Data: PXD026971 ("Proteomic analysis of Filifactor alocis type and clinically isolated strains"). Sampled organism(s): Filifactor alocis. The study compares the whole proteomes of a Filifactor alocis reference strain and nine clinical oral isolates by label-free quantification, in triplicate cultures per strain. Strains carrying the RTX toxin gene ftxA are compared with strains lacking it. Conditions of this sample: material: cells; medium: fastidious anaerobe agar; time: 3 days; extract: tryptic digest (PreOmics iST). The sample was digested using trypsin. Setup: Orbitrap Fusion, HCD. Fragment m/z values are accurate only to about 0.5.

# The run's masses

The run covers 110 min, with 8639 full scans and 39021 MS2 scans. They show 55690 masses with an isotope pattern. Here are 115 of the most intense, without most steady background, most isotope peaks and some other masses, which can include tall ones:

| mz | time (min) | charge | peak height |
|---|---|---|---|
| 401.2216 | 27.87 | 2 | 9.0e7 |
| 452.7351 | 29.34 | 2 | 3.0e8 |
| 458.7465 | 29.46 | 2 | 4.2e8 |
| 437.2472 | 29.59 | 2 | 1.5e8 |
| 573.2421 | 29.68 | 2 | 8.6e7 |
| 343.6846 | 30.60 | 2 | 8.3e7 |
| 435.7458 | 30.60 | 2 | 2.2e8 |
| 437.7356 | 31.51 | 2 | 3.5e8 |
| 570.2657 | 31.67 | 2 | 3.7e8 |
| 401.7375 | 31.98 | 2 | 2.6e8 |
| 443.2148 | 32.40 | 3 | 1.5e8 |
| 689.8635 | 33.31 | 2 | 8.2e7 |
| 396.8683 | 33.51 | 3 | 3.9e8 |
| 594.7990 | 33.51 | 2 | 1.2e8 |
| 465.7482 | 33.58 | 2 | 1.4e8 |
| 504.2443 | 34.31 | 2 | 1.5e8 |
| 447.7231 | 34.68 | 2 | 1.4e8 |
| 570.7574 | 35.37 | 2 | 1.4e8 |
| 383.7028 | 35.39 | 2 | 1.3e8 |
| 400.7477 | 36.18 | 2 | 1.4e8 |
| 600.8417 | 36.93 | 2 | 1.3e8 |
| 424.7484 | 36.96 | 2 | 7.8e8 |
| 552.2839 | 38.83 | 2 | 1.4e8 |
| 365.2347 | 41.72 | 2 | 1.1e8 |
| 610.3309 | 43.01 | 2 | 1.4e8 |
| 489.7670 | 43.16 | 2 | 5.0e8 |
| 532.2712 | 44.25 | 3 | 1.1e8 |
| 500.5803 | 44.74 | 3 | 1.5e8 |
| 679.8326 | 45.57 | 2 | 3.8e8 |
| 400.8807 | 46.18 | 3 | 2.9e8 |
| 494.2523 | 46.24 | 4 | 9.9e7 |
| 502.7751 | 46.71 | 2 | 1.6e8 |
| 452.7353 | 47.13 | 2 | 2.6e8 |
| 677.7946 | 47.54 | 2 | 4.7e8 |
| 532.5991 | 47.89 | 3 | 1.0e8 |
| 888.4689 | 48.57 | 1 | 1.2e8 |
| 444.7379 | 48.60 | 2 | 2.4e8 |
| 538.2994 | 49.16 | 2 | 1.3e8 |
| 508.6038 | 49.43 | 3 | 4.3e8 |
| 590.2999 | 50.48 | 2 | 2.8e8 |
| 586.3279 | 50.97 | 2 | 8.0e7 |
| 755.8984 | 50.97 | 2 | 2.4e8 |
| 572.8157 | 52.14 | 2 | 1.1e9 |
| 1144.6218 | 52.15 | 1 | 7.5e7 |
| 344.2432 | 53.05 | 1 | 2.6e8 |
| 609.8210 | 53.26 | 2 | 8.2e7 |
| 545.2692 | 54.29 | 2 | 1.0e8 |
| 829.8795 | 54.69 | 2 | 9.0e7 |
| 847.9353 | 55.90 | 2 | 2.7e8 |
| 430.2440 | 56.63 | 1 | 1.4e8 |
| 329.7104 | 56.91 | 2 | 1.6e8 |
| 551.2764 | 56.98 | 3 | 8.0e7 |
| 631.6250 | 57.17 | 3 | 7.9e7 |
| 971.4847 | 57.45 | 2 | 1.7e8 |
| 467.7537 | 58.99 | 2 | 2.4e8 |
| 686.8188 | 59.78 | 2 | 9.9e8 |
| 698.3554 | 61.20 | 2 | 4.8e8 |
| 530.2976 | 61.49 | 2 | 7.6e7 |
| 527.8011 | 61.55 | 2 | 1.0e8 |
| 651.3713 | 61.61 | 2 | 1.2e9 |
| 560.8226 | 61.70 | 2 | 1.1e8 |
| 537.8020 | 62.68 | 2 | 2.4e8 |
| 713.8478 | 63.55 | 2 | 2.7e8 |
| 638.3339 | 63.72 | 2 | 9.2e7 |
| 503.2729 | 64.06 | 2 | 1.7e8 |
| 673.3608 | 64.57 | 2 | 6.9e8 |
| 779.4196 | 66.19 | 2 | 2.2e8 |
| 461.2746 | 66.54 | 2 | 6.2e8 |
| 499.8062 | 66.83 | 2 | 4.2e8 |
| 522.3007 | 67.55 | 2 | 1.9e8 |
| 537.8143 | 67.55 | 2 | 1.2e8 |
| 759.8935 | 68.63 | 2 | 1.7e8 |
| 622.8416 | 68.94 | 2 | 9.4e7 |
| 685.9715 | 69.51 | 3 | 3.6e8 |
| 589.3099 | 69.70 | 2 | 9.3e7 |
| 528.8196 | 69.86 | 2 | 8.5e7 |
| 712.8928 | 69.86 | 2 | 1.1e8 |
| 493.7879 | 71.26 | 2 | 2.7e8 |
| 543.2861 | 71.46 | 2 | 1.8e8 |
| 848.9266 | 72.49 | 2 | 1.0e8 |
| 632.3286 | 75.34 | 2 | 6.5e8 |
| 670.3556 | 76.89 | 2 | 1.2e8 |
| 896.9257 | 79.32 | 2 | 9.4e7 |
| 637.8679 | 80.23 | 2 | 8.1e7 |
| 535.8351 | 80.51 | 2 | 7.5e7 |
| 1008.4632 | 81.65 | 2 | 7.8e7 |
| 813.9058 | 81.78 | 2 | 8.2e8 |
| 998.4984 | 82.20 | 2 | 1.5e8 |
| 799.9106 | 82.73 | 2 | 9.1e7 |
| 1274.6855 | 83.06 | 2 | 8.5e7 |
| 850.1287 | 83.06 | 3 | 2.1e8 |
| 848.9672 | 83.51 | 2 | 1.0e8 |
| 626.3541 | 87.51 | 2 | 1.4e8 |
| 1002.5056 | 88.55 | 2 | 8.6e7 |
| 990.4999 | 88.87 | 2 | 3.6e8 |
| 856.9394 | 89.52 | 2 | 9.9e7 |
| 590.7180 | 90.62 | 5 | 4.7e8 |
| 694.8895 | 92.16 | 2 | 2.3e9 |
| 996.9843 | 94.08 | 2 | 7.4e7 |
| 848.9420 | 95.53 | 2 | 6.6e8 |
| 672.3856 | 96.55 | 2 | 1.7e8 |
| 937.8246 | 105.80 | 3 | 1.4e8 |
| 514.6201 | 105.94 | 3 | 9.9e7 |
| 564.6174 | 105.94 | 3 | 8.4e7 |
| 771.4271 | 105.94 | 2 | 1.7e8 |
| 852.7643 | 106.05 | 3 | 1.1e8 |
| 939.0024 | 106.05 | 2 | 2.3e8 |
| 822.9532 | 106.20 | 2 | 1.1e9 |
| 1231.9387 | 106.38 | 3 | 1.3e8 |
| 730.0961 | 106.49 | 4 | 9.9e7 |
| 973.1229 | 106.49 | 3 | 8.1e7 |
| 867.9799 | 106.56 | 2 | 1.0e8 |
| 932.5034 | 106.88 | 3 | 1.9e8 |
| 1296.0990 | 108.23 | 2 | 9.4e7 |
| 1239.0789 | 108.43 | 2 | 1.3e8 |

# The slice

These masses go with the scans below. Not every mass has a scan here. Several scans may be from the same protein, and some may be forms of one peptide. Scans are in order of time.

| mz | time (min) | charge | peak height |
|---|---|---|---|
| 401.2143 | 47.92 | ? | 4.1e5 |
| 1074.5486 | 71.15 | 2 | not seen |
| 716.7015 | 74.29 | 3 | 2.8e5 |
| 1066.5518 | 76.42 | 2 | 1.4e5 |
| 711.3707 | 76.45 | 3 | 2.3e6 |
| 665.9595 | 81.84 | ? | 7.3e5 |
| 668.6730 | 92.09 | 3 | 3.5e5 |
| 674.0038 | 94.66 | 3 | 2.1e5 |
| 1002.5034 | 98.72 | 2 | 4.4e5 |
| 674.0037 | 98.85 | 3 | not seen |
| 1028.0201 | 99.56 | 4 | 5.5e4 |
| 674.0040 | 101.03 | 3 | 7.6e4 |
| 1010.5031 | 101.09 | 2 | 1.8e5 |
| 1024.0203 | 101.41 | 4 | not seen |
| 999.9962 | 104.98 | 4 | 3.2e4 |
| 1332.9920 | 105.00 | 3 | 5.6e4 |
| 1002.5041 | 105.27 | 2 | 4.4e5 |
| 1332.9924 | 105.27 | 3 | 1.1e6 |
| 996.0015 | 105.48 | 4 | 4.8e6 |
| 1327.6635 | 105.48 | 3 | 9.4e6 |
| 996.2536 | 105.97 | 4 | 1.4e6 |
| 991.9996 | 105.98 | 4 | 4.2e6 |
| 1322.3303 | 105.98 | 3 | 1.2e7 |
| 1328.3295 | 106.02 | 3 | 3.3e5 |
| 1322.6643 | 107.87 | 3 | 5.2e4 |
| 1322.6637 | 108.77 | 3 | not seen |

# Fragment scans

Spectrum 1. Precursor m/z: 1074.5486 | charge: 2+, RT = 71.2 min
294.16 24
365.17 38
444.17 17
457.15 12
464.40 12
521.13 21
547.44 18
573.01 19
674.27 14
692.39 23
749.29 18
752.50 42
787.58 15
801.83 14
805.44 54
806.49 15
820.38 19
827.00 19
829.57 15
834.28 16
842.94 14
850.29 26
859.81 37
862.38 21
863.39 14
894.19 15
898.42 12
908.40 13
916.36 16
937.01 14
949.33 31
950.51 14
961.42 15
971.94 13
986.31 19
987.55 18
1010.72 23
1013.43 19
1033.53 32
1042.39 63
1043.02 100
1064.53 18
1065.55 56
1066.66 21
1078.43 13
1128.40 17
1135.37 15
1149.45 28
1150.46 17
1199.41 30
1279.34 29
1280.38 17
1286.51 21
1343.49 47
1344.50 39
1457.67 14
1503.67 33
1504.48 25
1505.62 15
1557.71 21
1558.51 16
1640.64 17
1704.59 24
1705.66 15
Candidate sequences:
1) KTTIFTLGSADYTVEGVAM(+15.99)K | firm, 99%
From: Copper amine oxidase domain protein (HMPREF0389_01225, D6GSY8)
Interpreted peaks: 294.16 -> y2 | 365.17 -> y3 | 444.17 -> b4 | 521.13 -> y5 | 674.27 -> b6-H2O | 692.39 -> b6 | 749.29 -> y7 | 805.44 -> b7 | 806.49 -> b7 iso1 | 842.94 -> b16++ | 850.29 -> y8 | 862.38 -> b8 | 863.39 -> b8 iso1 | 949.33 -> b9 | 950.51 -> b9 iso1 | 1010.72 -> y19++ | 1013.43 -> y9 | 1065.55 -> parent-H2O++ | 1128.40 -> y10 | 1135.37 -> b11 | 1199.41 -> y11 | 1286.51 -> y12 | 1343.49 -> y13 | 1344.50 -> y13 iso1 | 1557.71 -> y15 | 1558.51 -> y15 iso1 | 1704.59 -> y16 | 1705.66 -> y16 iso1

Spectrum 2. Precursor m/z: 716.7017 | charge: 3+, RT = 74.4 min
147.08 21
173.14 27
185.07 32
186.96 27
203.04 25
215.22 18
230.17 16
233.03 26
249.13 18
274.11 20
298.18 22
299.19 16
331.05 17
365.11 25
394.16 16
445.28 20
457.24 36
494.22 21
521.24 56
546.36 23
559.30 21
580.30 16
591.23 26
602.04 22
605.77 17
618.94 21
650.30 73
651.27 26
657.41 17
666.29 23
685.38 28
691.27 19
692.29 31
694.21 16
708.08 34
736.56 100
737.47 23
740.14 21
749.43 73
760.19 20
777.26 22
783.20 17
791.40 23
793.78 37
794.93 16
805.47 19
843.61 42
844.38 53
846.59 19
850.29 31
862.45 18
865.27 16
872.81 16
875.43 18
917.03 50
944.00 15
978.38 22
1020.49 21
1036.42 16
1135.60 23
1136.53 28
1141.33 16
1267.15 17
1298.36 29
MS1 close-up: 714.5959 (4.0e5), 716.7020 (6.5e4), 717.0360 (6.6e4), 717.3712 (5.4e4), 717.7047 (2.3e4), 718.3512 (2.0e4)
The same neutral mass as scan 1, at another charge, but 3 min later. Shared peaks include that scan's b6, b7, b8, b11, y3, y5, y7 and y8.
Candidate sequences:
1) KTTIFTLGSADYTVEGVAM(+15.99)K | firm, 99%
From: Copper amine oxidase domain protein (HMPREF0389_01225, D6GSY8)
Interpreted peaks: 147.08 -> y1 | 230.17 -> b2 | 331.05 -> b3 | 365.11 -> y3 | 521.24 -> y5 | 559.30 -> b11-H2O++ | 591.23 -> b5 | 650.30 -> y6 | 651.27 -> y6 iso1 | 691.27 -> b13-H2O++ | 692.29 -> b6 | 749.43 -> y7 | 805.47 -> b7 | 850.29 -> y8 | 862.45 -> b8 | 1020.49 -> b10 | 1135.60 -> b11

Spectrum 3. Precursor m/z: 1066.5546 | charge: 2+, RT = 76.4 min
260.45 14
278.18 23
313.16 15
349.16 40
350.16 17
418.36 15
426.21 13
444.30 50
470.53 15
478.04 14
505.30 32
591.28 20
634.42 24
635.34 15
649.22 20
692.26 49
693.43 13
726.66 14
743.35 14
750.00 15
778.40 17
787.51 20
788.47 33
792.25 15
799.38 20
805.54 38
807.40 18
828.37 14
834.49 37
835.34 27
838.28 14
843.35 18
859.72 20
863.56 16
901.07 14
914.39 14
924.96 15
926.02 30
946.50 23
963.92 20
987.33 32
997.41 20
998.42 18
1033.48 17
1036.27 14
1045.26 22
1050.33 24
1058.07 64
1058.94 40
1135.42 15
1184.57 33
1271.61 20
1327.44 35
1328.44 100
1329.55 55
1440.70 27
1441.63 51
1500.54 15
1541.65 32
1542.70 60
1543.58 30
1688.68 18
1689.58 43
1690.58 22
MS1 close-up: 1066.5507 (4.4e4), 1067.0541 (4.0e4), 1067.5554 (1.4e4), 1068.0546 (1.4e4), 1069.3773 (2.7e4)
Relative to scan 1, this peptide measures about 15.99 Da lighter. The peaks in common include scan 1's b4, b6 and b7. Moved by the same mass: that scan's y2 to 278.18, y3 to 349.16, y5 to 505.30, y8 to 834.49, y9 to 997.41.
Candidate sequences:
1) KTTIFTLGSADYTVEGVAMK | firm, 99%
From: Copper amine oxidase domain protein (HMPREF0389_01225, D6GSY8)
Interpreted peaks: 278.18 -> y2 | 313.16 -> b3-H2O | 349.16 -> y3 | 426.21 -> b4-H2O | 444.30 -> b4 | 505.30 -> y5 | 591.28 -> b5 | 634.42 -> y6 | 692.26 -> b6 | 693.43 -> b6 iso1 | 750.00 -> b14++ | 787.51 -> b7-H2O | 788.47 -> b7-NH3 | 805.54 -> b7 | 834.49 -> y8 | 997.41 -> y9 | 1327.44 -> y13 | 1440.70 -> y14 | 1541.65 -> y15

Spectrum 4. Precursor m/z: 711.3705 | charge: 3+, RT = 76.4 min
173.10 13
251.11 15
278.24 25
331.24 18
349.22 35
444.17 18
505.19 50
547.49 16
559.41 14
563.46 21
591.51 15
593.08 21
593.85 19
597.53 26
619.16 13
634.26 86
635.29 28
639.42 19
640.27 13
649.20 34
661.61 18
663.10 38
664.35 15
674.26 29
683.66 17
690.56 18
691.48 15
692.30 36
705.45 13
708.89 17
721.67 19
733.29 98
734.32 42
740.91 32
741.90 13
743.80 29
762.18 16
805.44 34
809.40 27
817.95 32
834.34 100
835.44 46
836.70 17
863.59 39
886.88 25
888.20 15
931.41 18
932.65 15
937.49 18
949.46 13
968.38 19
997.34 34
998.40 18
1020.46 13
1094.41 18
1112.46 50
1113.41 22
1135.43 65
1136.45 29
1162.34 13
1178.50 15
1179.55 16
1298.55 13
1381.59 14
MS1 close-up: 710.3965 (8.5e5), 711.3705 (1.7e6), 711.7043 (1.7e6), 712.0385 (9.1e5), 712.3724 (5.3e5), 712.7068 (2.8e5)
The same neutral mass as scan 3, at another charge and at about the same time. The peaks in common include that scan's b4, b6, b7, y3, y5, y6, y8 and y9.
Candidate sequences:
1) KTTIFTLGSADYTVEGVAMK | firm, 99%
From: Copper amine oxidase domain protein (HMPREF0389_01225, D6GSY8)
Interpreted peaks: 331.24 -> b3 or y3-H2O | 349.22 -> y3 | 444.17 -> b4 | 505.19 -> y5 | 559.41 -> b11-H2O++ | 634.26 -> y6 | 635.29 -> y6 iso1 | 664.35 -> y13++ or a6 | 674.26 -> b6-H2O | 692.30 -> b6 | 705.45 -> parent-H2O+++ | 733.29 -> y7 | 734.32 -> y7 iso1 | 740.91 -> b14-H2O++ | 805.44 -> b7 | 834.34 -> y8 | 835.44 -> y8 iso1 | 931.41 -> b9-H2O | 949.46 -> b9 | 997.34 -> y9 | 998.40 -> y9 iso1 | 1020.46 -> b10 | 1094.41 -> y10-H2O | 1112.46 -> y10 | 1113.41 -> y10 iso1 | 1135.43 -> b11 | 1136.45 -> b11 iso1 | 1298.55 -> b12 | 1381.59 -> b13-H2O

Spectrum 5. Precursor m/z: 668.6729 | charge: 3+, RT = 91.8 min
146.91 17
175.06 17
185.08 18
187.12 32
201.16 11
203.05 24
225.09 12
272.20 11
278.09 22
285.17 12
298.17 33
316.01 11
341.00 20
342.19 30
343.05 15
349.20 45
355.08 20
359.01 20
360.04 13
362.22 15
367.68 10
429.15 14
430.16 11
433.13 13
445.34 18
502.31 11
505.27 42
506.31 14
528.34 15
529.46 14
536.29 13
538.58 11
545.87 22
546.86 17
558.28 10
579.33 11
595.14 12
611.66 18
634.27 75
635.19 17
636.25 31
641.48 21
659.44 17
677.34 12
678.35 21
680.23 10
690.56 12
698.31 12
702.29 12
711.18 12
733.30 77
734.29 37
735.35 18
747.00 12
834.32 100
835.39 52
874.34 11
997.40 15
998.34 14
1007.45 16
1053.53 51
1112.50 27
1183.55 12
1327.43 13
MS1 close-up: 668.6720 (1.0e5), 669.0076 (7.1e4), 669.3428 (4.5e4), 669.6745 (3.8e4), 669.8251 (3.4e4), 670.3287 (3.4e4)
Against scan 4, this peptide measures about 128.09 Da lighter. Shared peaks include that scan's y3, y5, y6, y7, y8, y9 and y10. Moved by the same mass: that scan's b4 to 316.01 (b3 here), b7 to 677.34 (b6 here), b11 to 1007.45 (b10 here).
Candidate sequences:
1) TTIFTLGSADYTVEGVAMK | firm, 99%
From: Copper amine oxidase domain protein (HMPREF0389_01225, D6GSY8)
Interpreted peaks: 175.06 -> a2 or y3++ | 185.08 -> b2-H2O | 203.05 -> b2 | 278.09 -> y2 | 298.17 -> b3-H2O | 316.01 -> b3 | 349.20 -> y3 | 367.68 -> b7++ or y7++ | 505.27 -> y5 | 506.31 -> y5 iso1 | 536.29 -> a5 | 634.27 -> y6 | 635.19 -> y6 iso1 | 636.25 -> b12++ or y12++ | 677.34 -> b6 | 733.30 -> y7 | 834.32 -> y8 | 835.39 -> y8 iso1 | 997.40 -> y9 | 1007.45 -> b10 | 1112.50 -> y10 | 1183.55 -> y11 | 1327.43 -> y13

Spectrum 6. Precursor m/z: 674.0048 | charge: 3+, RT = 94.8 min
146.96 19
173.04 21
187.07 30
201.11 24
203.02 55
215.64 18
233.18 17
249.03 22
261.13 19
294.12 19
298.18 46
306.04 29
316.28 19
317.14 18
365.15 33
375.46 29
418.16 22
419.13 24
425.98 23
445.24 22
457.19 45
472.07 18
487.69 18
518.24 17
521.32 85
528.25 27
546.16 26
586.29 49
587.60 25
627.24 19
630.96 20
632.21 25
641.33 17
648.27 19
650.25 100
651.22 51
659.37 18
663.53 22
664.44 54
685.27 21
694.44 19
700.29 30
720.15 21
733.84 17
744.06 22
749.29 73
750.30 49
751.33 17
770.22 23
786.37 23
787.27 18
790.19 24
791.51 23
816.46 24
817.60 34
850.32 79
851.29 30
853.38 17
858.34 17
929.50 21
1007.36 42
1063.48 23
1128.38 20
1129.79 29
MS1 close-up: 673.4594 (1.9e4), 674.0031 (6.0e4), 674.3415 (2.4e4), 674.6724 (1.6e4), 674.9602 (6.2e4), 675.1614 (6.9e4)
Compared with scan 5, this peptide measures about 16.00 Da heavier. Recurring here: scan 5's b2 and b10. Moved by the same mass: that scan's y2 to 294.12, y3 to 365.15, y5 to 521.32, y6 to 650.25, y7 to 749.29.
Candidate sequences:
1) TTIFTLGSADYTVEGVAM(+15.99)K | firm, 99%
From: Copper amine oxidase domain protein (HMPREF0389_01225, D6GSY8)
Interpreted peaks: 146.96 -> y1 | 203.02 -> b2 | 261.13 -> y5++ | 294.12 -> y2 | 365.15 -> y3 | 445.24 -> b4-H2O | 521.32 -> y5 | 586.29 -> b11++ | 627.24 -> b12-H2O++ | 632.21 -> y6-H2O | 650.25 -> y6 | 651.22 -> y6 iso1 | 659.37 -> b6-H2O | 749.29 -> y7 | 850.32 -> y8 | 851.29 -> y8 iso1 | 853.38 -> y16++ | 1007.36 -> b10 | 1128.38 -> y10

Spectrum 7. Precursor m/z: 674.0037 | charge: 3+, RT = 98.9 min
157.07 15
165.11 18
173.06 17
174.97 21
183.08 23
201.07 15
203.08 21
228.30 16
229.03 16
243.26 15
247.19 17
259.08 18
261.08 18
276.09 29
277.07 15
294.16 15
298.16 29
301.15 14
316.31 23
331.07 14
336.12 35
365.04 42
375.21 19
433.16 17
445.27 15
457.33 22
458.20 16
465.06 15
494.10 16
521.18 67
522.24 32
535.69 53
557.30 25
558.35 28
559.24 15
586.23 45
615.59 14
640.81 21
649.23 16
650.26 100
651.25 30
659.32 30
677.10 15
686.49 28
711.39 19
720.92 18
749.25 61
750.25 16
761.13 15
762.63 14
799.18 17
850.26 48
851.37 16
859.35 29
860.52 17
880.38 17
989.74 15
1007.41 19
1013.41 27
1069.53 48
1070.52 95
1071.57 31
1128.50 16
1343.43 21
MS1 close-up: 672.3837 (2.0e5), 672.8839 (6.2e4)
The same precursor as scan 6, but 4 min later. Recurring here: that scan's y2, y3, y5, y5++, y6, y7, y8 and y10.
Candidate sequences:
1) TTIFTLGSADYTVEGVAM(+15.99)K | firm, 99%
From: Copper amine oxidase domain protein (HMPREF0389_01225, D6GSY8)
Interpreted peaks: 174.97 -> a2 | 183.08 -> y3++ | 203.08 -> b2 | 261.08 -> y5++ | 276.09 -> y2-H2O | 294.16 -> y2 | 298.16 -> b3-H2O | 365.04 -> y3 | 375.21 -> y7++ | 521.18 -> y5 | 586.23 -> b11++ | 650.26 -> y6 | 651.25 -> y6 iso1 | 659.32 -> b6-H2O | 749.25 -> y7 | 850.26 -> y8 | 851.37 -> y8 iso1 | 1007.41 -> b10 | 1013.41 -> y9 | 1128.50 -> y10 | 1343.43 -> y13

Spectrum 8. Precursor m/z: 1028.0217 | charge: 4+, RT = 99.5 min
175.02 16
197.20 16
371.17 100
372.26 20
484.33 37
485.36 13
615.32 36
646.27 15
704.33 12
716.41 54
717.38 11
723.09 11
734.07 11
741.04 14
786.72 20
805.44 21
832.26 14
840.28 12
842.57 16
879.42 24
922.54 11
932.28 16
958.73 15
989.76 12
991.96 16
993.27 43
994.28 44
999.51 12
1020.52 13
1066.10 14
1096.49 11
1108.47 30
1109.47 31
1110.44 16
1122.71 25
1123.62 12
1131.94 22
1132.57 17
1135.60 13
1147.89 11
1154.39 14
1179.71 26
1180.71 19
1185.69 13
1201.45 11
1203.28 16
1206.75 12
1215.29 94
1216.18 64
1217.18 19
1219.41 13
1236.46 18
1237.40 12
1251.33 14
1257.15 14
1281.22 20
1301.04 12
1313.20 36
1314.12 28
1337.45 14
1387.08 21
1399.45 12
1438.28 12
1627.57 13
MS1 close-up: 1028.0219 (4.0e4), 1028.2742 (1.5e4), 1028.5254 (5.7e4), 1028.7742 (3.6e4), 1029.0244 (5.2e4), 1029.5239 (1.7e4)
Relative to scan 2, the neutral mass is about 1960.97 Da heavier. The peaks in common include scan 2's b7, b10 and b11.
Candidate sequences:
1) KTTIFTLGSADYTVEGVAM(+15.99)KLDAPVFTQDNYTMLPVR | firm, 99%
From: Copper amine oxidase domain protein (HMPREF0389_01225, D6GSY8)
Interpreted peaks: 175.02 -> y1 | 371.17 -> y3 | 372.26 -> y3 iso1 | 484.33 -> y4 | 485.36 -> y4 iso1 | 615.32 -> y5 | 716.41 -> y6 | 717.38 -> y6 iso1 | 786.72 -> b22+++ | 805.44 -> b7 | 879.42 -> y7 | 958.73 -> b27+++ | 993.27 -> y8 | 1020.52 -> b10 | 1108.47 -> y9 | 1131.94 -> b31+++ | 1135.60 -> b11 | 1179.71 -> b22++ | 1215.29 -> b23++ | 1236.46 -> y10 | 1237.40 -> y10 iso1 | 1313.20 -> b25++ | 1387.08 -> b26++

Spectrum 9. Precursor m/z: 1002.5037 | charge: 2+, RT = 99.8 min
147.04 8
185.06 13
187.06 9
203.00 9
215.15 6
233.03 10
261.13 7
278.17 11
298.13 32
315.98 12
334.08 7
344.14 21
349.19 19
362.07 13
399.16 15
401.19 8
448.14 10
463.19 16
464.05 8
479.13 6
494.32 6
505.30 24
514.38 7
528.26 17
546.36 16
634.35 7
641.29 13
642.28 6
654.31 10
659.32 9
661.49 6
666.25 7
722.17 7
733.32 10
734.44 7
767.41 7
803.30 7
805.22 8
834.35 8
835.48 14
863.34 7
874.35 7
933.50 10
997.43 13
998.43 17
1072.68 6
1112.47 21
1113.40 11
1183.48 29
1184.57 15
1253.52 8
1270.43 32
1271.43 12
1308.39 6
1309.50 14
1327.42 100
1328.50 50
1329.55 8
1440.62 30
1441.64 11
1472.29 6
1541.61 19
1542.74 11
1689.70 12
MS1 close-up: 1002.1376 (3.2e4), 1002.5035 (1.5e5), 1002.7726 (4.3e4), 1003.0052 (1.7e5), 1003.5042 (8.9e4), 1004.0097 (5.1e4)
The same neutral mass as scan 5, in a different charge state, but 8 min later. Recurring here: scan 5's y5, y6, y7, y8, y9, y10, y11 and y13.
Candidate sequences:
1) TTIFTLGSADYTVEGVAMK | firm, 99%
From: Copper amine oxidase domain protein (HMPREF0389_01225, D6GSY8)
Interpreted peaks: 147.04 -> y1 | 185.06 -> b2-H2O | 203.00 -> b2 | 261.13 -> y2-NH3 | 278.17 -> y2 | 298.13 -> b3-H2O | 315.98 -> b3 | 349.19 -> y3 | 448.14 -> y4 | 463.19 -> b4 | 505.30 -> y5 | 546.36 -> b5-H2O | 634.35 -> y6 | 659.32 -> b6-H2O | 733.32 -> y7 | 803.30 -> b8-H2O | 834.35 -> y8 | 874.35 -> b9-H2O | 997.43 -> y9 | 1112.47 -> y10 | 1113.40 -> y10 iso1 | 1183.48 -> y11 | 1184.57 -> y11 iso1 | 1253.52 -> b12-H2O or y12-NH3 | 1270.43 -> y12 | 1309.50 -> y13-H2O | 1327.42 -> y13 | 1328.50 -> y13 iso1 | 1440.62 -> y14 | 1441.64 -> y14 iso1 | 1541.61 -> y15 | 1542.74 -> y15 iso1

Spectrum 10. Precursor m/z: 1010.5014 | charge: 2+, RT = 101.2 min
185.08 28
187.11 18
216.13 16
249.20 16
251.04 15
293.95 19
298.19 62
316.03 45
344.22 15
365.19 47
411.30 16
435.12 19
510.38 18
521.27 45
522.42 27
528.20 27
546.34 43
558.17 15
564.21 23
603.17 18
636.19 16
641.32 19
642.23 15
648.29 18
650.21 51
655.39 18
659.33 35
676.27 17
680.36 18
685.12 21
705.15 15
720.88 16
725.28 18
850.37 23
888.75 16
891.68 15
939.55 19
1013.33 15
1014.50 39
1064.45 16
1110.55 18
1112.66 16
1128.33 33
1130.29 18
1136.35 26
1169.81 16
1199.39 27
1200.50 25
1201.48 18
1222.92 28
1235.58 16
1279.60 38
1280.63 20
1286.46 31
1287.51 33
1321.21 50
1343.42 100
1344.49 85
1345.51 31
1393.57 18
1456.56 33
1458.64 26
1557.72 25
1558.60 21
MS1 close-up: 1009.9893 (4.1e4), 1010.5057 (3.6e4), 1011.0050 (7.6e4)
The same neutral mass as scan 7, at another charge, but 2 min later. The peaks in common include scan 7's y2, y3, y5, y6, y8, y9, y10 and y13.
Candidate sequences:
1) TTIFTLGSADYTVEGVAM(+15.99)K | firm, 99%
From: Copper amine oxidase domain protein (HMPREF0389_01225, D6GSY8)
Interpreted peaks: 185.08 -> b2-H2O | 293.95 -> y2 | 316.03 -> b3 | 365.19 -> y3 | 435.12 -> a4 | 521.27 -> y5 | 564.21 -> b5 | 650.21 -> y6 | 659.33 -> b6-H2O | 850.37 -> y8 | 1013.33 -> y9 | 1128.33 -> y10 | 1199.39 -> y11 | 1200.50 -> y11 iso1 | 1286.46 -> y12 | 1343.42 -> y13 | 1344.49 -> y13 iso1 | 1456.56 -> y14 | 1557.72 -> y15 | 1558.60 -> y15 iso1

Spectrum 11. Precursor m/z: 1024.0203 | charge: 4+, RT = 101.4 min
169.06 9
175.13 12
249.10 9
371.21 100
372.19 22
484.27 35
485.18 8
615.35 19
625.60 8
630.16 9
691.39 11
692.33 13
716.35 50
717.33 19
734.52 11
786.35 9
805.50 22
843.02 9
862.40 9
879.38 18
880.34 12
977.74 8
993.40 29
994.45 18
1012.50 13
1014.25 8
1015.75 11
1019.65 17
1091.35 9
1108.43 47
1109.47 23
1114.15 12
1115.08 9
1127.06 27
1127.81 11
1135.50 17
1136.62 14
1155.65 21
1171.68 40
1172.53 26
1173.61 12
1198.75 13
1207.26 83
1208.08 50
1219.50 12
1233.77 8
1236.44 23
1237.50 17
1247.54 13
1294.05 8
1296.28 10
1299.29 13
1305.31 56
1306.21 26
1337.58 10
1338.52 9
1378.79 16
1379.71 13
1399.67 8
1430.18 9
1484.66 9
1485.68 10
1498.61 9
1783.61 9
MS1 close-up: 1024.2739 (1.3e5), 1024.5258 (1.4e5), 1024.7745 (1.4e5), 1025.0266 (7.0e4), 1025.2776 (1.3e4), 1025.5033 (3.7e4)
Relative to scan 8, the neutral mass is about 16.01 Da lighter. Shared peaks include scan 8's y3, y4, y5, y6, y7, y8, y9 and y10. Shifted by that mass, divided by the ion's charge: scan 8's b22++ to 1171.68, b23++ to 1207.26, b25++ to 1305.31, b26++ to 1378.79.
Candidate sequences:
1) KTTIFTLGSADYTVEGVAMKLDAPVFTQDNYTMLPVR | firm, 99%
From: Copper amine oxidase domain protein (HMPREF0389_01225, D6GSY8)
Interpreted peaks: 175.13 -> y1 | 371.21 -> y3 | 372.19 -> y3 iso1 | 484.27 -> y4 | 485.18 -> y4 iso1 | 615.35 -> y5 | 692.33 -> b6 | 716.35 -> y6 | 717.33 -> y6 iso1 | 805.50 -> b7 | 843.02 -> b16++ | 862.40 -> b8 | 879.38 -> y7 | 880.34 -> y7 iso1 | 993.40 -> y8 | 994.45 -> y8 iso1 | 1108.43 -> y9 | 1109.47 -> y9 iso1 | 1114.15 -> b21++ | 1135.50 -> b11 | 1136.62 -> b11 iso1 | 1155.65 -> y20++ | 1171.68 -> b22++ | 1207.26 -> b23++ | 1219.50 -> y10-NH3 | 1233.77 -> y22++ | 1236.44 -> y10 | 1237.50 -> y10 iso1 | 1296.28 -> b25-H2O++ | 1305.31 -> b25++ | 1337.58 -> y11 | 1338.52 -> y11 iso1 | 1378.79 -> b26++ | 1399.67 -> b13 | 1484.66 -> y12 | 1498.61 -> b14

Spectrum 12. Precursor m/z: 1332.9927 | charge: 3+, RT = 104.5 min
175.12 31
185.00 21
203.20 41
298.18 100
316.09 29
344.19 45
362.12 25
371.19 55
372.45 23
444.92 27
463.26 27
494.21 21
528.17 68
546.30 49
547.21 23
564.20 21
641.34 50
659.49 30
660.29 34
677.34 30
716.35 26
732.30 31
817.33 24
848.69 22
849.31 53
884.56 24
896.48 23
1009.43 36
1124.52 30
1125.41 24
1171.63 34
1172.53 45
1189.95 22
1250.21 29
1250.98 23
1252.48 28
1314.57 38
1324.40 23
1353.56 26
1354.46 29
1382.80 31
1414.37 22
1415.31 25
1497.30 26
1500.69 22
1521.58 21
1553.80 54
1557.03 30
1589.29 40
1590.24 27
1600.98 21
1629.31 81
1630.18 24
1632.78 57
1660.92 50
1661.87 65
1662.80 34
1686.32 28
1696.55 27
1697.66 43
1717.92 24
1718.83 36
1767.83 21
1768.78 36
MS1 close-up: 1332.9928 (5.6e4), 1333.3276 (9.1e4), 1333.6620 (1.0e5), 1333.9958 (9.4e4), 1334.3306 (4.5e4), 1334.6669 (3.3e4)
Against scan 8, this peptide measures about 112.10 Da lighter. Recurring here: scan 8's y1 and y3. Shifted by that mass: scan 8's y10 to 1124.52 (y9 here).
Candidate sequences:
1) TTIFTLGSADYTVEGVAM(+15.99)KLDAPVFTQDNYTM(+15.99)LPVR | firm, 99%
From: Copper amine oxidase domain protein (HMPREF0389_01225, D6GSY8)
Interpreted peaks: 175.12 -> y1 | 185.00 -> b2-H2O | 203.20 -> b2 | 298.18 -> b3-H2O | 316.09 -> b3 | 371.19 -> y3 | 463.26 -> b4 | 546.30 -> b5-H2O | 547.21 -> b5-H2O iso1 | 564.20 -> b5 | 677.34 -> b6 | 716.35 -> b7-H2O | 732.30 -> y6 | 884.56 -> y15++ | 1009.43 -> y8 | 1124.52 -> y9 | 1125.41 -> y9 iso1 | 1171.63 -> y20++ | 1252.48 -> y10 | 1314.57 -> y23++ | 1353.56 -> y11 | 1414.37 -> y25++ | 1500.69 -> y12 | 1632.78 -> y29++ | 1660.92 -> y30++ | 1696.55 -> y14 | 1767.83 -> y15

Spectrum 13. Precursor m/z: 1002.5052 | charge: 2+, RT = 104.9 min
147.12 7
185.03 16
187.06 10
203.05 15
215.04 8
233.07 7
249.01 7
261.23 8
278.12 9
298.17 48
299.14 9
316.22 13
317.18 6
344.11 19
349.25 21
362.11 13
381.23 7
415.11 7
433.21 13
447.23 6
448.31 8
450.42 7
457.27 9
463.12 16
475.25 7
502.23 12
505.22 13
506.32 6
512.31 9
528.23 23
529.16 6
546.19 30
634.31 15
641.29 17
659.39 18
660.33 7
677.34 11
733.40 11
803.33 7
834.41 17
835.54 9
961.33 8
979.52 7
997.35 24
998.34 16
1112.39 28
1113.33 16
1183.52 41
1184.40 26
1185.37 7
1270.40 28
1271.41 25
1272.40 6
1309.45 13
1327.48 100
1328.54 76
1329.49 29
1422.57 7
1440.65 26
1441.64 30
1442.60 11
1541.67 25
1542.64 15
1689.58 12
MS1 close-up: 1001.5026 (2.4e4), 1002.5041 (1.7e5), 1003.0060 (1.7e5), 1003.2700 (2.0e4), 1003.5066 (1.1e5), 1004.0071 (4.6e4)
Same neutral mass as scan 5, in a different charge state, but 13 min later. Recurring here: that scan's y5, y6, y7, y8, y9, y10, y11 and y13.
Candidate sequences:
1) TTIFTLGSADYTVEGVAMK | firm, 99%
From: Copper amine oxidase domain protein (HMPREF0389_01225, D6GSY8)
Interpreted peaks: 147.12 -> y1 | 185.03 -> b2-H2O | 203.05 -> b2 | 278.12 -> y2 | 298.17 -> b3-H2O | 316.22 -> b3 | 349.25 -> y3 | 448.31 -> y4 | 463.12 -> b4 | 505.22 -> y5 | 546.19 -> b5-H2O | 634.31 -> y6 | 659.39 -> b6-H2O | 660.33 -> b6-H2O iso1 | 677.34 -> b6 | 733.40 -> y7 | 803.33 -> b8-H2O | 834.41 -> y8 | 835.54 -> y8 iso1 | 997.35 -> y9 | 998.34 -> y9 iso1 | 1112.39 -> y10 | 1113.33 -> y10 iso1 | 1183.52 -> y11 | 1184.40 -> y11 iso1 | 1270.40 -> y12 | 1309.45 -> y13-H2O | 1327.48 -> y13 | 1328.54 -> y13 iso1 | 1422.57 -> y14-H2O | 1440.65 -> y14 | 1441.64 -> y14 iso1 | 1541.67 -> y15 | 1542.64 -> y15 iso1

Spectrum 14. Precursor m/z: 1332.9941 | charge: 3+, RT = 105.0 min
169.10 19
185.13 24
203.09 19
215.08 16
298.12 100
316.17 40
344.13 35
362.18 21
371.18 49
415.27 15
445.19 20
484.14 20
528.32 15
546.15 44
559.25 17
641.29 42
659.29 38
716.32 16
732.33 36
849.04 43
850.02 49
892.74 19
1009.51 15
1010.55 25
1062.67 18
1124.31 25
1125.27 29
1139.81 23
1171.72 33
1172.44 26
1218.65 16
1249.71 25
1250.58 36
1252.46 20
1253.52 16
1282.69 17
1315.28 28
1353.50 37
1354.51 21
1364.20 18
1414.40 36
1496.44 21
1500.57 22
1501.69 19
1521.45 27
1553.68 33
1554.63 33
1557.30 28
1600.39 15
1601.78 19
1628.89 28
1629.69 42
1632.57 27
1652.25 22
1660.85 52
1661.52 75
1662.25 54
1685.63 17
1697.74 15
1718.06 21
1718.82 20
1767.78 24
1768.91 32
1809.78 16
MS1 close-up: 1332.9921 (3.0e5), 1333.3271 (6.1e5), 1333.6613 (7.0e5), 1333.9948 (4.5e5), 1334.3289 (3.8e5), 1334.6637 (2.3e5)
Same precursor as scan 12 and at about the same time. Shared peaks include scan 12's y10, y11, y12, y15, y20++, y25++, y29++ and y30++.
Candidate sequences:
1) TTIFTLGSADYTVEGVAM(+15.99)KLDAPVFTQDNYTM(+15.99)LPVR | firm, 99%
From: Copper amine oxidase domain protein (HMPREF0389_01225, D6GSY8)
Interpreted peaks: 185.13 -> b2-H2O | 203.09 -> b2 | 298.12 -> b3-H2O | 316.17 -> b3 | 371.18 -> y3 | 445.19 -> b4-H2O | 484.14 -> y4 | 546.15 -> b5-H2O | 659.29 -> b6-H2O | 716.32 -> b7-H2O | 732.33 -> y6 | 849.04 -> y14++ | 1009.51 -> y8 | 1062.67 -> y18++ | 1124.31 -> y9 | 1171.72 -> y20++ | 1249.71 -> y22++ | 1252.46 -> y10 | 1353.50 -> y11 | 1354.51 -> y11 iso1 | 1414.40 -> y25++ | 1500.57 -> y12 | 1501.69 -> y12 iso1 | 1553.68 -> y27++ | 1632.57 -> y29++ | 1652.25 -> y30-NH3++ or y30-H2O++ | 1660.85 -> y30++ | 1767.78 -> y15 | 1768.91 -> y15 iso1

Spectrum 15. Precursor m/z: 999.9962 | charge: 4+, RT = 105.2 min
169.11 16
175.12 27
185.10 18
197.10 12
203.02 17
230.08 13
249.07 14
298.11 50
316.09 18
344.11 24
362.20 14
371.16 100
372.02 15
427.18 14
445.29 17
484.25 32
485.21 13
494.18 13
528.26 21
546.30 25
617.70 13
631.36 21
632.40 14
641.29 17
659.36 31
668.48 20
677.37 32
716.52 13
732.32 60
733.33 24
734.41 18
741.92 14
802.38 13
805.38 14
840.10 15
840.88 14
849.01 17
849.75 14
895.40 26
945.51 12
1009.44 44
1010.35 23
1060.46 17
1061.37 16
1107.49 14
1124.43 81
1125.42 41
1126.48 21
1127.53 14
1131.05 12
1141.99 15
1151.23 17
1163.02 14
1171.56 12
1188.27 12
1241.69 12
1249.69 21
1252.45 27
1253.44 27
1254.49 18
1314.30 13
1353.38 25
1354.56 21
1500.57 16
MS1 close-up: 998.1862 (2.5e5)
The same neutral mass as scan 12, at another charge. The peaks in common include that scan's y3, y6, y8, y9, y10, y12, y20++ and y23++.
Candidate sequences:
1) TTIFTLGSADYTVEGVAM(+15.99)KLDAPVFTQDNYTM(+15.99)LPVR | firm, 99%
From: Copper amine oxidase domain protein (HMPREF0389_01225, D6GSY8)
Interpreted peaks: 175.12 -> y1 | 185.10 -> b2-H2O | 203.02 -> b2 | 298.11 -> b3-H2O | 316.09 -> b3 | 371.16 -> y3 | 372.02 -> y3 iso1 | 484.25 -> y4 | 485.21 -> y4 iso1 | 546.30 -> b5-H2O | 631.36 -> y5 | 659.36 -> b6-H2O | 677.37 -> b6 or y11++ | 732.32 -> y6 | 733.33 -> y6 iso1 | 849.01 -> y14++ | 895.40 -> y7 | 1009.44 -> y8 | 1010.35 -> y8 iso1 | 1124.43 -> y9 | 1125.42 -> y9 iso1 | 1141.99 -> b22-H2O++ | 1151.23 -> b22++ | 1171.56 -> y20++ | 1249.69 -> y22++ | 1252.45 -> y10 | 1253.44 -> b12-H2O | 1254.49 -> b12-H2O iso1 | 1314.30 -> y23++ | 1500.57 -> y12

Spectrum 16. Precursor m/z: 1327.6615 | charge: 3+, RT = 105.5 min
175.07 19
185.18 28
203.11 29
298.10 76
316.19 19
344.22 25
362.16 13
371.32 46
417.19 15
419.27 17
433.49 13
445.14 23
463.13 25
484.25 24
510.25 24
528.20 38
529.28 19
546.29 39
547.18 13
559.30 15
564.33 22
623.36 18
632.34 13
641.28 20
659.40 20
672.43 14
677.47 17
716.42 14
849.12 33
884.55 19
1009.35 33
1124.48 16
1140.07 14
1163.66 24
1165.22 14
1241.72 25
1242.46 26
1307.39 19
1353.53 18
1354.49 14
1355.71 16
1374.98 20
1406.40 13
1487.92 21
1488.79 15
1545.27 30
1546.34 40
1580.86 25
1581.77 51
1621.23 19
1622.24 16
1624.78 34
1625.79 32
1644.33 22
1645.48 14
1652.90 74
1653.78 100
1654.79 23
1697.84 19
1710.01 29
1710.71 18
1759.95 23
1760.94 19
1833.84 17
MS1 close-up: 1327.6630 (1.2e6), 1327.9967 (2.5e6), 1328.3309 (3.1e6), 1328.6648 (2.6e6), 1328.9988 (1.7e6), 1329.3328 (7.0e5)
Relative to scan 15, this peptide measures about 15.99 Da lighter. Shared peaks include scan 15's b2, b3, y1, y3, y4, y8, y9 and y14++. Shifted by that mass, divided by the ion's charge: scan 15's y20++ to 1163.66, y22++ to 1241.72.
Candidate sequences:
1) TTIFTLGSADYTVEGVAMKLDAPVFTQDNYTM(+15.99)LPVR | firm, 99%
From: Copper amine oxidase domain protein (HMPREF0389_01225, D6GSY8)
Interpreted peaks: 175.07 -> y1 | 203.11 -> b2 | 298.10 -> b3-H2O | 316.19 -> b3 | 371.32 -> y3 | 445.14 -> b4-H2O | 463.13 -> b4 | 484.25 -> y4 | 546.29 -> b5-H2O | 547.18 -> b5-H2O iso1 | 564.33 -> b5 | 659.40 -> b6-H2O | 677.47 -> b6 or y11++ | 716.42 -> b7-H2O | 849.12 -> y14++ | 884.55 -> y15++ | 1009.35 -> y8 | 1124.48 -> y9 | 1140.07 -> y31+++ | 1163.66 -> y20++ | 1241.72 -> y22++ | 1353.53 -> y11 | 1354.49 -> y11 iso1 | 1355.71 -> y24++ | 1406.40 -> y25++ | 1487.92 -> y26++ | 1545.27 -> y27++ | 1580.86 -> y28++ | 1581.77 -> y13-H2O | 1624.78 -> y29++ | 1652.90 -> y30++ | 1759.95 -> y32++ | 1833.84 -> y33++

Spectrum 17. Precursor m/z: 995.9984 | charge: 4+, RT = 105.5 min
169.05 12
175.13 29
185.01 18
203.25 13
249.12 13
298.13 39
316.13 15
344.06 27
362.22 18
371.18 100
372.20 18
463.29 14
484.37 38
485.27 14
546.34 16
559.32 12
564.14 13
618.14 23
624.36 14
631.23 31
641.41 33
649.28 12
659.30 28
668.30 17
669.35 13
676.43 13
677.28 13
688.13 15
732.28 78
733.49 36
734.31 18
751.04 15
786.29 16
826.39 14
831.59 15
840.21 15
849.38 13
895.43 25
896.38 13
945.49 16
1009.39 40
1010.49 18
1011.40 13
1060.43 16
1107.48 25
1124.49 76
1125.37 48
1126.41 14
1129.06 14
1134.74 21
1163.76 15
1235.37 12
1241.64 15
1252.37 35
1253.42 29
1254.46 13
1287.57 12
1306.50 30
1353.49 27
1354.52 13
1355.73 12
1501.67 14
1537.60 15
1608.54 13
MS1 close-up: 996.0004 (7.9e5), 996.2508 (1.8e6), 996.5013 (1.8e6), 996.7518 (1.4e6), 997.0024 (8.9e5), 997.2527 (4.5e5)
The same neutral mass as scan 16, in a different charge state and at about the same time. The peaks in common include scan 16's b5, y1, y3, y4, y8, y9, y11 and y20++.
Candidate sequences:
1) TTIFTLGSADYTVEGVAMKLDAPVFTQDNYTM(+15.99)LPVR | firm, 99%
From: Copper amine oxidase domain protein (HMPREF0389_01225, D6GSY8)
Interpreted peaks: 175.13 -> y1 | 185.01 -> b2-H2O | 298.13 -> b3-H2O | 316.13 -> b3 | 371.18 -> y3 | 372.20 -> y3 iso1 | 463.29 -> b4 | 484.37 -> y4 | 485.27 -> y4 iso1 | 564.14 -> b5 | 631.23 -> y5 | 649.28 -> a6 | 659.30 -> b6-H2O | 677.28 -> b6 | 732.28 -> y6 | 751.04 -> y12++ | 895.43 -> y7 | 896.38 -> y7 iso1 | 1009.39 -> y8 | 1010.49 -> y8 iso1 | 1107.48 -> b21++ or y9-NH3 | 1124.49 -> y9 | 1125.37 -> y9 iso1 | 1163.76 -> y20++ | 1252.37 -> y10 | 1253.42 -> y10 iso1 | 1353.49 -> y11 | 1354.52 -> y11 iso1

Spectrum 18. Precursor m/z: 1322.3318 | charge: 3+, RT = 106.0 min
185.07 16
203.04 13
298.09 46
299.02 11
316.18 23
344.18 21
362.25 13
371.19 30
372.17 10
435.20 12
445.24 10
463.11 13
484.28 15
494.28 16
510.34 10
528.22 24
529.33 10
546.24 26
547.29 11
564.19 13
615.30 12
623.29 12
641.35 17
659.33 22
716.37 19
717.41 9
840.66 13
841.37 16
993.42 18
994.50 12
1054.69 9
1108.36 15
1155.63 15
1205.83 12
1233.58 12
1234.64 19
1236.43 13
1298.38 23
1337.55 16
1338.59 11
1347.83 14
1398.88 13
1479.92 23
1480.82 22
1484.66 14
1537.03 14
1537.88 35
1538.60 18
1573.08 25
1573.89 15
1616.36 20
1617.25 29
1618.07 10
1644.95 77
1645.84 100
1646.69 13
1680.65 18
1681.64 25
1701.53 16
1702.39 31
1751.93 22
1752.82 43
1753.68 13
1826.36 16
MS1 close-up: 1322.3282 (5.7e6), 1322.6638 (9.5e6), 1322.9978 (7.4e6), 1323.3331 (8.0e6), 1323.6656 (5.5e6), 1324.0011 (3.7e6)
Compared with scan 16, this peptide measures about 15.99 Da lighter. The peaks in common include that scan's b2, b3, b4, b5, y3 and y4. Shifted by that mass, divided by the ion's charge: scan 16's y11 to 1337.55, y20++ to 1155.63, y22++ to 1233.58, y24++ to 1347.83, y26++ to 1479.92.
Candidate sequences:
1) TTIFTLGSADYTVEGVAMKLDAPVFTQDNYTMLPVR | firm, 99%
From: Copper amine oxidase domain protein (HMPREF0389_01225, D6GSY8)
Interpreted peaks: 185.07 -> b2-H2O | 203.04 -> b2 | 298.09 -> b3-H2O | 316.18 -> b3 | 371.19 -> y3 | 372.17 -> y3 iso1 | 435.20 -> a4 | 445.24 -> b4-H2O | 463.11 -> b4 | 484.28 -> y4 | 546.24 -> b5-H2O | 547.29 -> b5-H2O iso1 | 564.19 -> b5 | 615.30 -> y5 | 659.33 -> b6-H2O | 716.37 -> y6 | 717.41 -> y6 iso1 | 993.42 -> y8 or b19++ | 1054.69 -> y18++ | 1155.63 -> y20++ | 1233.58 -> y22++ | 1236.43 -> y10 | 1298.38 -> y23++ | 1337.55 -> y11 | 1338.59 -> y11 iso1 | 1347.83 -> y24++ | 1479.92 -> y26++ | 1484.66 -> y12 | 1537.03 -> y27++ | 1538.60 -> b15-H2O | 1573.08 -> y28++ | 1616.36 -> y29++ or b30-H2O++ | 1644.95 -> y30++ | 1701.53 -> y31++ | 1751.93 -> y15 or y32++

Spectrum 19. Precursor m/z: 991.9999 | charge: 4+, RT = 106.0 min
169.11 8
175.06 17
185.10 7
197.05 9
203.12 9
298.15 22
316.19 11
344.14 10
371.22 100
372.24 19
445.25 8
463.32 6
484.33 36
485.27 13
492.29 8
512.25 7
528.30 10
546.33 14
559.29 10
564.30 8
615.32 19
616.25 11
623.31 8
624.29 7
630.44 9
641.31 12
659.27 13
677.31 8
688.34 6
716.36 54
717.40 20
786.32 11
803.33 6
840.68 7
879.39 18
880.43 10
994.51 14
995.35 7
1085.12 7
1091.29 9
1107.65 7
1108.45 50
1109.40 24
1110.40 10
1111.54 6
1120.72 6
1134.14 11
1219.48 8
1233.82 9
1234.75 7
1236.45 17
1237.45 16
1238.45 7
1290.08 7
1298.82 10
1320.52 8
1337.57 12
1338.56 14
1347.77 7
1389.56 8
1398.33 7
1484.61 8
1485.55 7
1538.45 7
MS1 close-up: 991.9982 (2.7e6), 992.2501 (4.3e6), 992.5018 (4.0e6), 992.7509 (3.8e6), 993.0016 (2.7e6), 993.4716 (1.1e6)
The same neutral mass as scan 18, in a different charge state and at about the same time. Recurring here: that scan's y4, y5, y6, y10, y11, y12, y22++ and y24++.
Candidate sequences:
1) TTIFTLGSADYTVEGVAMKLDAPVFTQDNYTMLPVR | firm, 98%
From: Copper amine oxidase domain protein (HMPREF0389_01225, D6GSY8)
Interpreted peaks: 175.06 -> y1 | 185.10 -> b2-H2O | 203.12 -> b2 | 298.15 -> b3-H2O | 316.19 -> b3 | 371.22 -> y3 | 372.24 -> y3 iso1 | 445.25 -> b4-H2O | 463.32 -> b4 | 484.33 -> y4 | 485.27 -> y4 iso1 | 546.33 -> b5-H2O | 564.30 -> b5 | 615.32 -> y5 | 659.27 -> b6-H2O | 677.31 -> b6 | 716.36 -> y6 | 717.40 -> y6 iso1 | 803.33 -> b8-H2O | 879.39 -> y7 | 880.43 -> y7 iso1 | 1107.65 -> b21++ | 1108.45 -> y9 | 1109.40 -> y9 iso1 | 1134.14 -> b22-H2O++ | 1219.48 -> y10-NH3 | 1233.82 -> y22++ | 1236.45 -> y10 | 1237.45 -> y10 iso1 | 1320.52 -> y11-NH3 | 1337.57 -> y11 | 1347.77 -> y24++ | 1398.33 -> y25++ | 1484.61 -> y12 | 1485.55 -> y12 iso1

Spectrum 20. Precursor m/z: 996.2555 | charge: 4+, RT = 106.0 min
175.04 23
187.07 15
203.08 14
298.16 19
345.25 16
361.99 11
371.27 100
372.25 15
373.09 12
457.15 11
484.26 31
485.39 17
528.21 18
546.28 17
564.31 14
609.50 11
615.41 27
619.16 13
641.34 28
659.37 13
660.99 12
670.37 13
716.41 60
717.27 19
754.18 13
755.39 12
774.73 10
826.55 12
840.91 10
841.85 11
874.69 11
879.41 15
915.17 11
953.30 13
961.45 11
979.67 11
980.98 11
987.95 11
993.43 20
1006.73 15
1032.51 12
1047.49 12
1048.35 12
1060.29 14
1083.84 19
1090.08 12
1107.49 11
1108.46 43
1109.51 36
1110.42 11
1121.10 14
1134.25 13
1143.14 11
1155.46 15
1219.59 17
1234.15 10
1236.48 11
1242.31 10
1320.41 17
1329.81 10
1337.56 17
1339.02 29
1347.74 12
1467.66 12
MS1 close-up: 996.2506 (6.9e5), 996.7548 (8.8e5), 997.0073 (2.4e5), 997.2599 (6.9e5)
Candidate sequences:
1) TTIFTLGSADYTVEGVAM(+15.99)KLDAPVFTQDNYTMLPVR picked at isotope +1 | good, 90%
From: Copper amine oxidase domain protein (HMPREF0389_01225, D6GSY8)
Interpreted peaks: 175.04 -> y1 | 203.08 -> b2 | 298.16 -> b3-H2O | 371.27 -> y3 | 372.25 -> y3 iso1 | 484.26 -> y4 | 564.31 -> b5 | 615.41 -> y5 | 659.37 -> b6-H2O | 716.41 -> y6 | 717.27 -> y6 iso1 | 840.91 -> y14++ | 879.41 -> y7 | 993.43 -> y8 | 1108.46 -> y9 | 1109.51 -> y9 iso1 | 1236.48 -> y10 | 1337.56 -> y11 | 1467.66 -> y12-NH3

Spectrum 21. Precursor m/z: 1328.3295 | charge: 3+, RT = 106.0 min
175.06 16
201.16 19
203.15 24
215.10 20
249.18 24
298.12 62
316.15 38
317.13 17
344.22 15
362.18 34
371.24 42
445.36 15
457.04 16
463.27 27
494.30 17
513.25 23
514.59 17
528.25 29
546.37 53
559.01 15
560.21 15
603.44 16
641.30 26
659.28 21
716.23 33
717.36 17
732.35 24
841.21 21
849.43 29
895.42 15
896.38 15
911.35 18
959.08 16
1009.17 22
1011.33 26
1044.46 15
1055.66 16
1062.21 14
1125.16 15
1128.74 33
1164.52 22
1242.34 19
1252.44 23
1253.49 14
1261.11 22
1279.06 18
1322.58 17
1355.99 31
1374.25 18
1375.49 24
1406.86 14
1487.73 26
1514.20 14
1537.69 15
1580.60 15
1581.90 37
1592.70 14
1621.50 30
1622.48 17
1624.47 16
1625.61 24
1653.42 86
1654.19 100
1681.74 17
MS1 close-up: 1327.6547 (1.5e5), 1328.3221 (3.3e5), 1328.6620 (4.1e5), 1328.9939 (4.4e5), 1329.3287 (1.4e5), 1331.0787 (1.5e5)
Candidate sequences:
1) TTIFTLGSADYTVEGVAMKLDAPVFTQDN(+0.98)YTM(+15.99)LPVR picked at isotope +1 | tentative, 45%
2) TTIFTLGSADYTVEGVAMKLDAPVFTQDNYTM(+15.99)LPVR picked at isotope +2 | speculative, 25%
3) TTIFTLGSADYTVEGVAMKLDAPVFTQ(+0.98)DNYTM(+15.99)LPVR picked at isotope +1 | speculative, 15%
Deamidation and a 13C precursor both add about 1 Da.
From: Copper amine oxidase domain protein (HMPREF0389_01225, D6GSY8)
Interpreted peaks (best match): 175.06 -> y1 or a2 | 203.15 -> b2 | 298.12 -> b3-H2O | 316.15 -> b3 | 371.24 -> y3 | 463.27 -> b4 | 546.37 -> b5-H2O | 659.28 -> b6-H2O | 732.35 -> y6 | 849.43 -> y14++ | 895.42 -> y7 | 1128.74 -> y19++ | 1164.52 -> y20++ | 1242.34 -> y22++ | 1355.99 -> y24++ | 1406.86 -> y25++ | 1653.42 -> y30++

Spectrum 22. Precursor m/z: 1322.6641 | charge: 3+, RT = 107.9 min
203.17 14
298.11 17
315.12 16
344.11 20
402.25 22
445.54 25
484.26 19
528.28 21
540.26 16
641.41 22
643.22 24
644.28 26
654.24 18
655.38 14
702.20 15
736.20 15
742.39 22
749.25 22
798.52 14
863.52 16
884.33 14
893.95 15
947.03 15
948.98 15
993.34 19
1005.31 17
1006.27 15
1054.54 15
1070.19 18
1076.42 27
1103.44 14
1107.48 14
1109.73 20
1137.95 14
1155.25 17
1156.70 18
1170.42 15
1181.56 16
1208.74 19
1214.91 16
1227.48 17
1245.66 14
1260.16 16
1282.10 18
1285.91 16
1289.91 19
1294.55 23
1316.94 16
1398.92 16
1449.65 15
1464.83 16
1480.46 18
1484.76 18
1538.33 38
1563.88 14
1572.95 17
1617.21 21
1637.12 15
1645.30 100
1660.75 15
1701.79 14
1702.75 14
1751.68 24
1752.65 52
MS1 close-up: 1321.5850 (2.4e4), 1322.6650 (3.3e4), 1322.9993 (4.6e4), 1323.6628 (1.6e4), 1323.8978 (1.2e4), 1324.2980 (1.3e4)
Candidate sequences: no reliable match

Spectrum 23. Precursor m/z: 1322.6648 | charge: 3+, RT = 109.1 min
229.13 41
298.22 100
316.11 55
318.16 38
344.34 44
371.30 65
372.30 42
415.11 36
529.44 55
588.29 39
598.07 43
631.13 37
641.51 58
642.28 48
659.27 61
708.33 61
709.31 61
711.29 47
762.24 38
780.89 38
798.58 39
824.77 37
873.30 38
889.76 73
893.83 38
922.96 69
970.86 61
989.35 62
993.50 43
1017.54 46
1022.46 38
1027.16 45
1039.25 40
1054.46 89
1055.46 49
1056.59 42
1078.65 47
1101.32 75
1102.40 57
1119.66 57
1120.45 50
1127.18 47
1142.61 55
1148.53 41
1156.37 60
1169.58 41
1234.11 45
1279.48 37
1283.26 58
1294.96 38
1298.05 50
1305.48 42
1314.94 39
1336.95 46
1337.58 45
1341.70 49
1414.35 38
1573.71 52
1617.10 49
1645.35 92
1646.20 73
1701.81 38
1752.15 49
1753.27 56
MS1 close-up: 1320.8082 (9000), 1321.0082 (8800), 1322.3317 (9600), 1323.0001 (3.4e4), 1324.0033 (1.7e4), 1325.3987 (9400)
Candidate sequences:
1) TTIFTLGSADYTVEGVAMKLDAPVFTQDNYTMLPVR picked at isotope +1 | fair, 80%
2) another sequence or form | speculative, 20%
From: Copper amine oxidase domain protein (HMPREF0389_01225, D6GSY8), if the peptide is right
Interpreted peaks: 316.11 -> b3 | 371.30 -> y3 | 993.50 -> y8 | 1054.46 -> y18++ | 1234.11 -> y22++ | 1298.05 -> y23++ | 1314.94 -> b25++ | 1337.58 -> y11 | 1701.81 -> y31++ | 1752.15 -> y32++

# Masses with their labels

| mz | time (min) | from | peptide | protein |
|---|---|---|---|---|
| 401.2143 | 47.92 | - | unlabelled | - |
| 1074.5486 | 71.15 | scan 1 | KTTIFTLGSADYTVEGVAM(+15.99)K | Copper amine oxidase domain protein (D6GSY8) |
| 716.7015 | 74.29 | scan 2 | KTTIFTLGSADYTVEGVAM(+15.99)K | Copper amine oxidase domain protein (D6GSY8) |
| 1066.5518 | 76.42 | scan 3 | KTTIFTLGSADYTVEGVAMK | Copper amine oxidase domain protein (D6GSY8) |
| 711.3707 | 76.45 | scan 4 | KTTIFTLGSADYTVEGVAMK | Copper amine oxidase domain protein (D6GSY8) |
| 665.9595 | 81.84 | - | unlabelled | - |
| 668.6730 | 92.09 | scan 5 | TTIFTLGSADYTVEGVAMK | Copper amine oxidase domain protein (D6GSY8) |
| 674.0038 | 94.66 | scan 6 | TTIFTLGSADYTVEGVAM(+15.99)K | Copper amine oxidase domain protein (D6GSY8) |
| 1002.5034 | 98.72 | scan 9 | TTIFTLGSADYTVEGVAMK | Copper amine oxidase domain protein (D6GSY8) |
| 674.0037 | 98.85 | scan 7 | TTIFTLGSADYTVEGVAM(+15.99)K | Copper amine oxidase domain protein (D6GSY8) |
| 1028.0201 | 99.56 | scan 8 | KTTIFTLGSADYTVEGVAM(+15.99)KLDAPVFTQDNYTMLPVR | Copper amine oxidase domain protein (D6GSY8) |
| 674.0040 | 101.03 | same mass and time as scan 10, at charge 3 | TTIFTLGSADYTVEGVAM(+15.99)K | Copper amine oxidase domain protein (D6GSY8) |
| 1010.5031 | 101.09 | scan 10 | TTIFTLGSADYTVEGVAM(+15.99)K | Copper amine oxidase domain protein (D6GSY8) |
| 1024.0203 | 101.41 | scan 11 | KTTIFTLGSADYTVEGVAMKLDAPVFTQDNYTMLPVR | Copper amine oxidase domain protein (D6GSY8) |
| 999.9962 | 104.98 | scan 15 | TTIFTLGSADYTVEGVAM(+15.99)KLDAPVFTQDNYTM(+15.99)LPVR | Copper amine oxidase domain protein (D6GSY8) |
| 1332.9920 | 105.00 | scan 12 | TTIFTLGSADYTVEGVAM(+15.99)KLDAPVFTQDNYTM(+15.99)LPVR | Copper amine oxidase domain protein (D6GSY8) |
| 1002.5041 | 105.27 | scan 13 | TTIFTLGSADYTVEGVAMK | Copper amine oxidase domain protein (D6GSY8) |
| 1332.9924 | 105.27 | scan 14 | TTIFTLGSADYTVEGVAM(+15.99)KLDAPVFTQDNYTM(+15.99)LPVR | Copper amine oxidase domain protein (D6GSY8) |
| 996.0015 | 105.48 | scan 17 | TTIFTLGSADYTVEGVAMKLDAPVFTQDNYTM(+15.99)LPVR | Copper amine oxidase domain protein (D6GSY8) |
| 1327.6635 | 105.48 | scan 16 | TTIFTLGSADYTVEGVAMKLDAPVFTQDNYTM(+15.99)LPVR | Copper amine oxidase domain protein (D6GSY8) |
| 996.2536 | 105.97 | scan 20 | TTIFTLGSADYTVEGVAM(+15.99)KLDAPVFTQDNYTMLPVR picked at isotope +1 | Copper amine oxidase domain protein (D6GSY8) |
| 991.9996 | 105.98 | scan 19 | TTIFTLGSADYTVEGVAMKLDAPVFTQDNYTMLPVR | Copper amine oxidase domain protein (D6GSY8) |
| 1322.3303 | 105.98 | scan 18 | TTIFTLGSADYTVEGVAMKLDAPVFTQDNYTMLPVR | Copper amine oxidase domain protein (D6GSY8) |
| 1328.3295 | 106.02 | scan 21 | TTIFTLGSADYTVEGVAMKLDAPVFTQDN(+0.98)YTM(+15.99)LPVR picked at isotope +1 (uncertain) | Copper amine oxidase domain protein (D6GSY8) |
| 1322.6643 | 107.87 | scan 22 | unlabelled | - |
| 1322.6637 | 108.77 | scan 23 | TTIFTLGSADYTVEGVAMKLDAPVFTQDNYTMLPVR picked at isotope +1 (uncertain) | Copper amine oxidase domain protein (D6GSY8), if the peptide is right |

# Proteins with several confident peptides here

- Scans 1, 2, 3, 4, 5, 6, 7, 8, 9, 10, 11, 12, 13, 14, 15, 16, 17, 18, 19, 20 and 21: 4 peptides of Copper amine oxidase domain protein (HMPREF0389_01225, D6GSY8). These scans cover residues 581-617 of its 732 residues. Scan 23 may belong here too.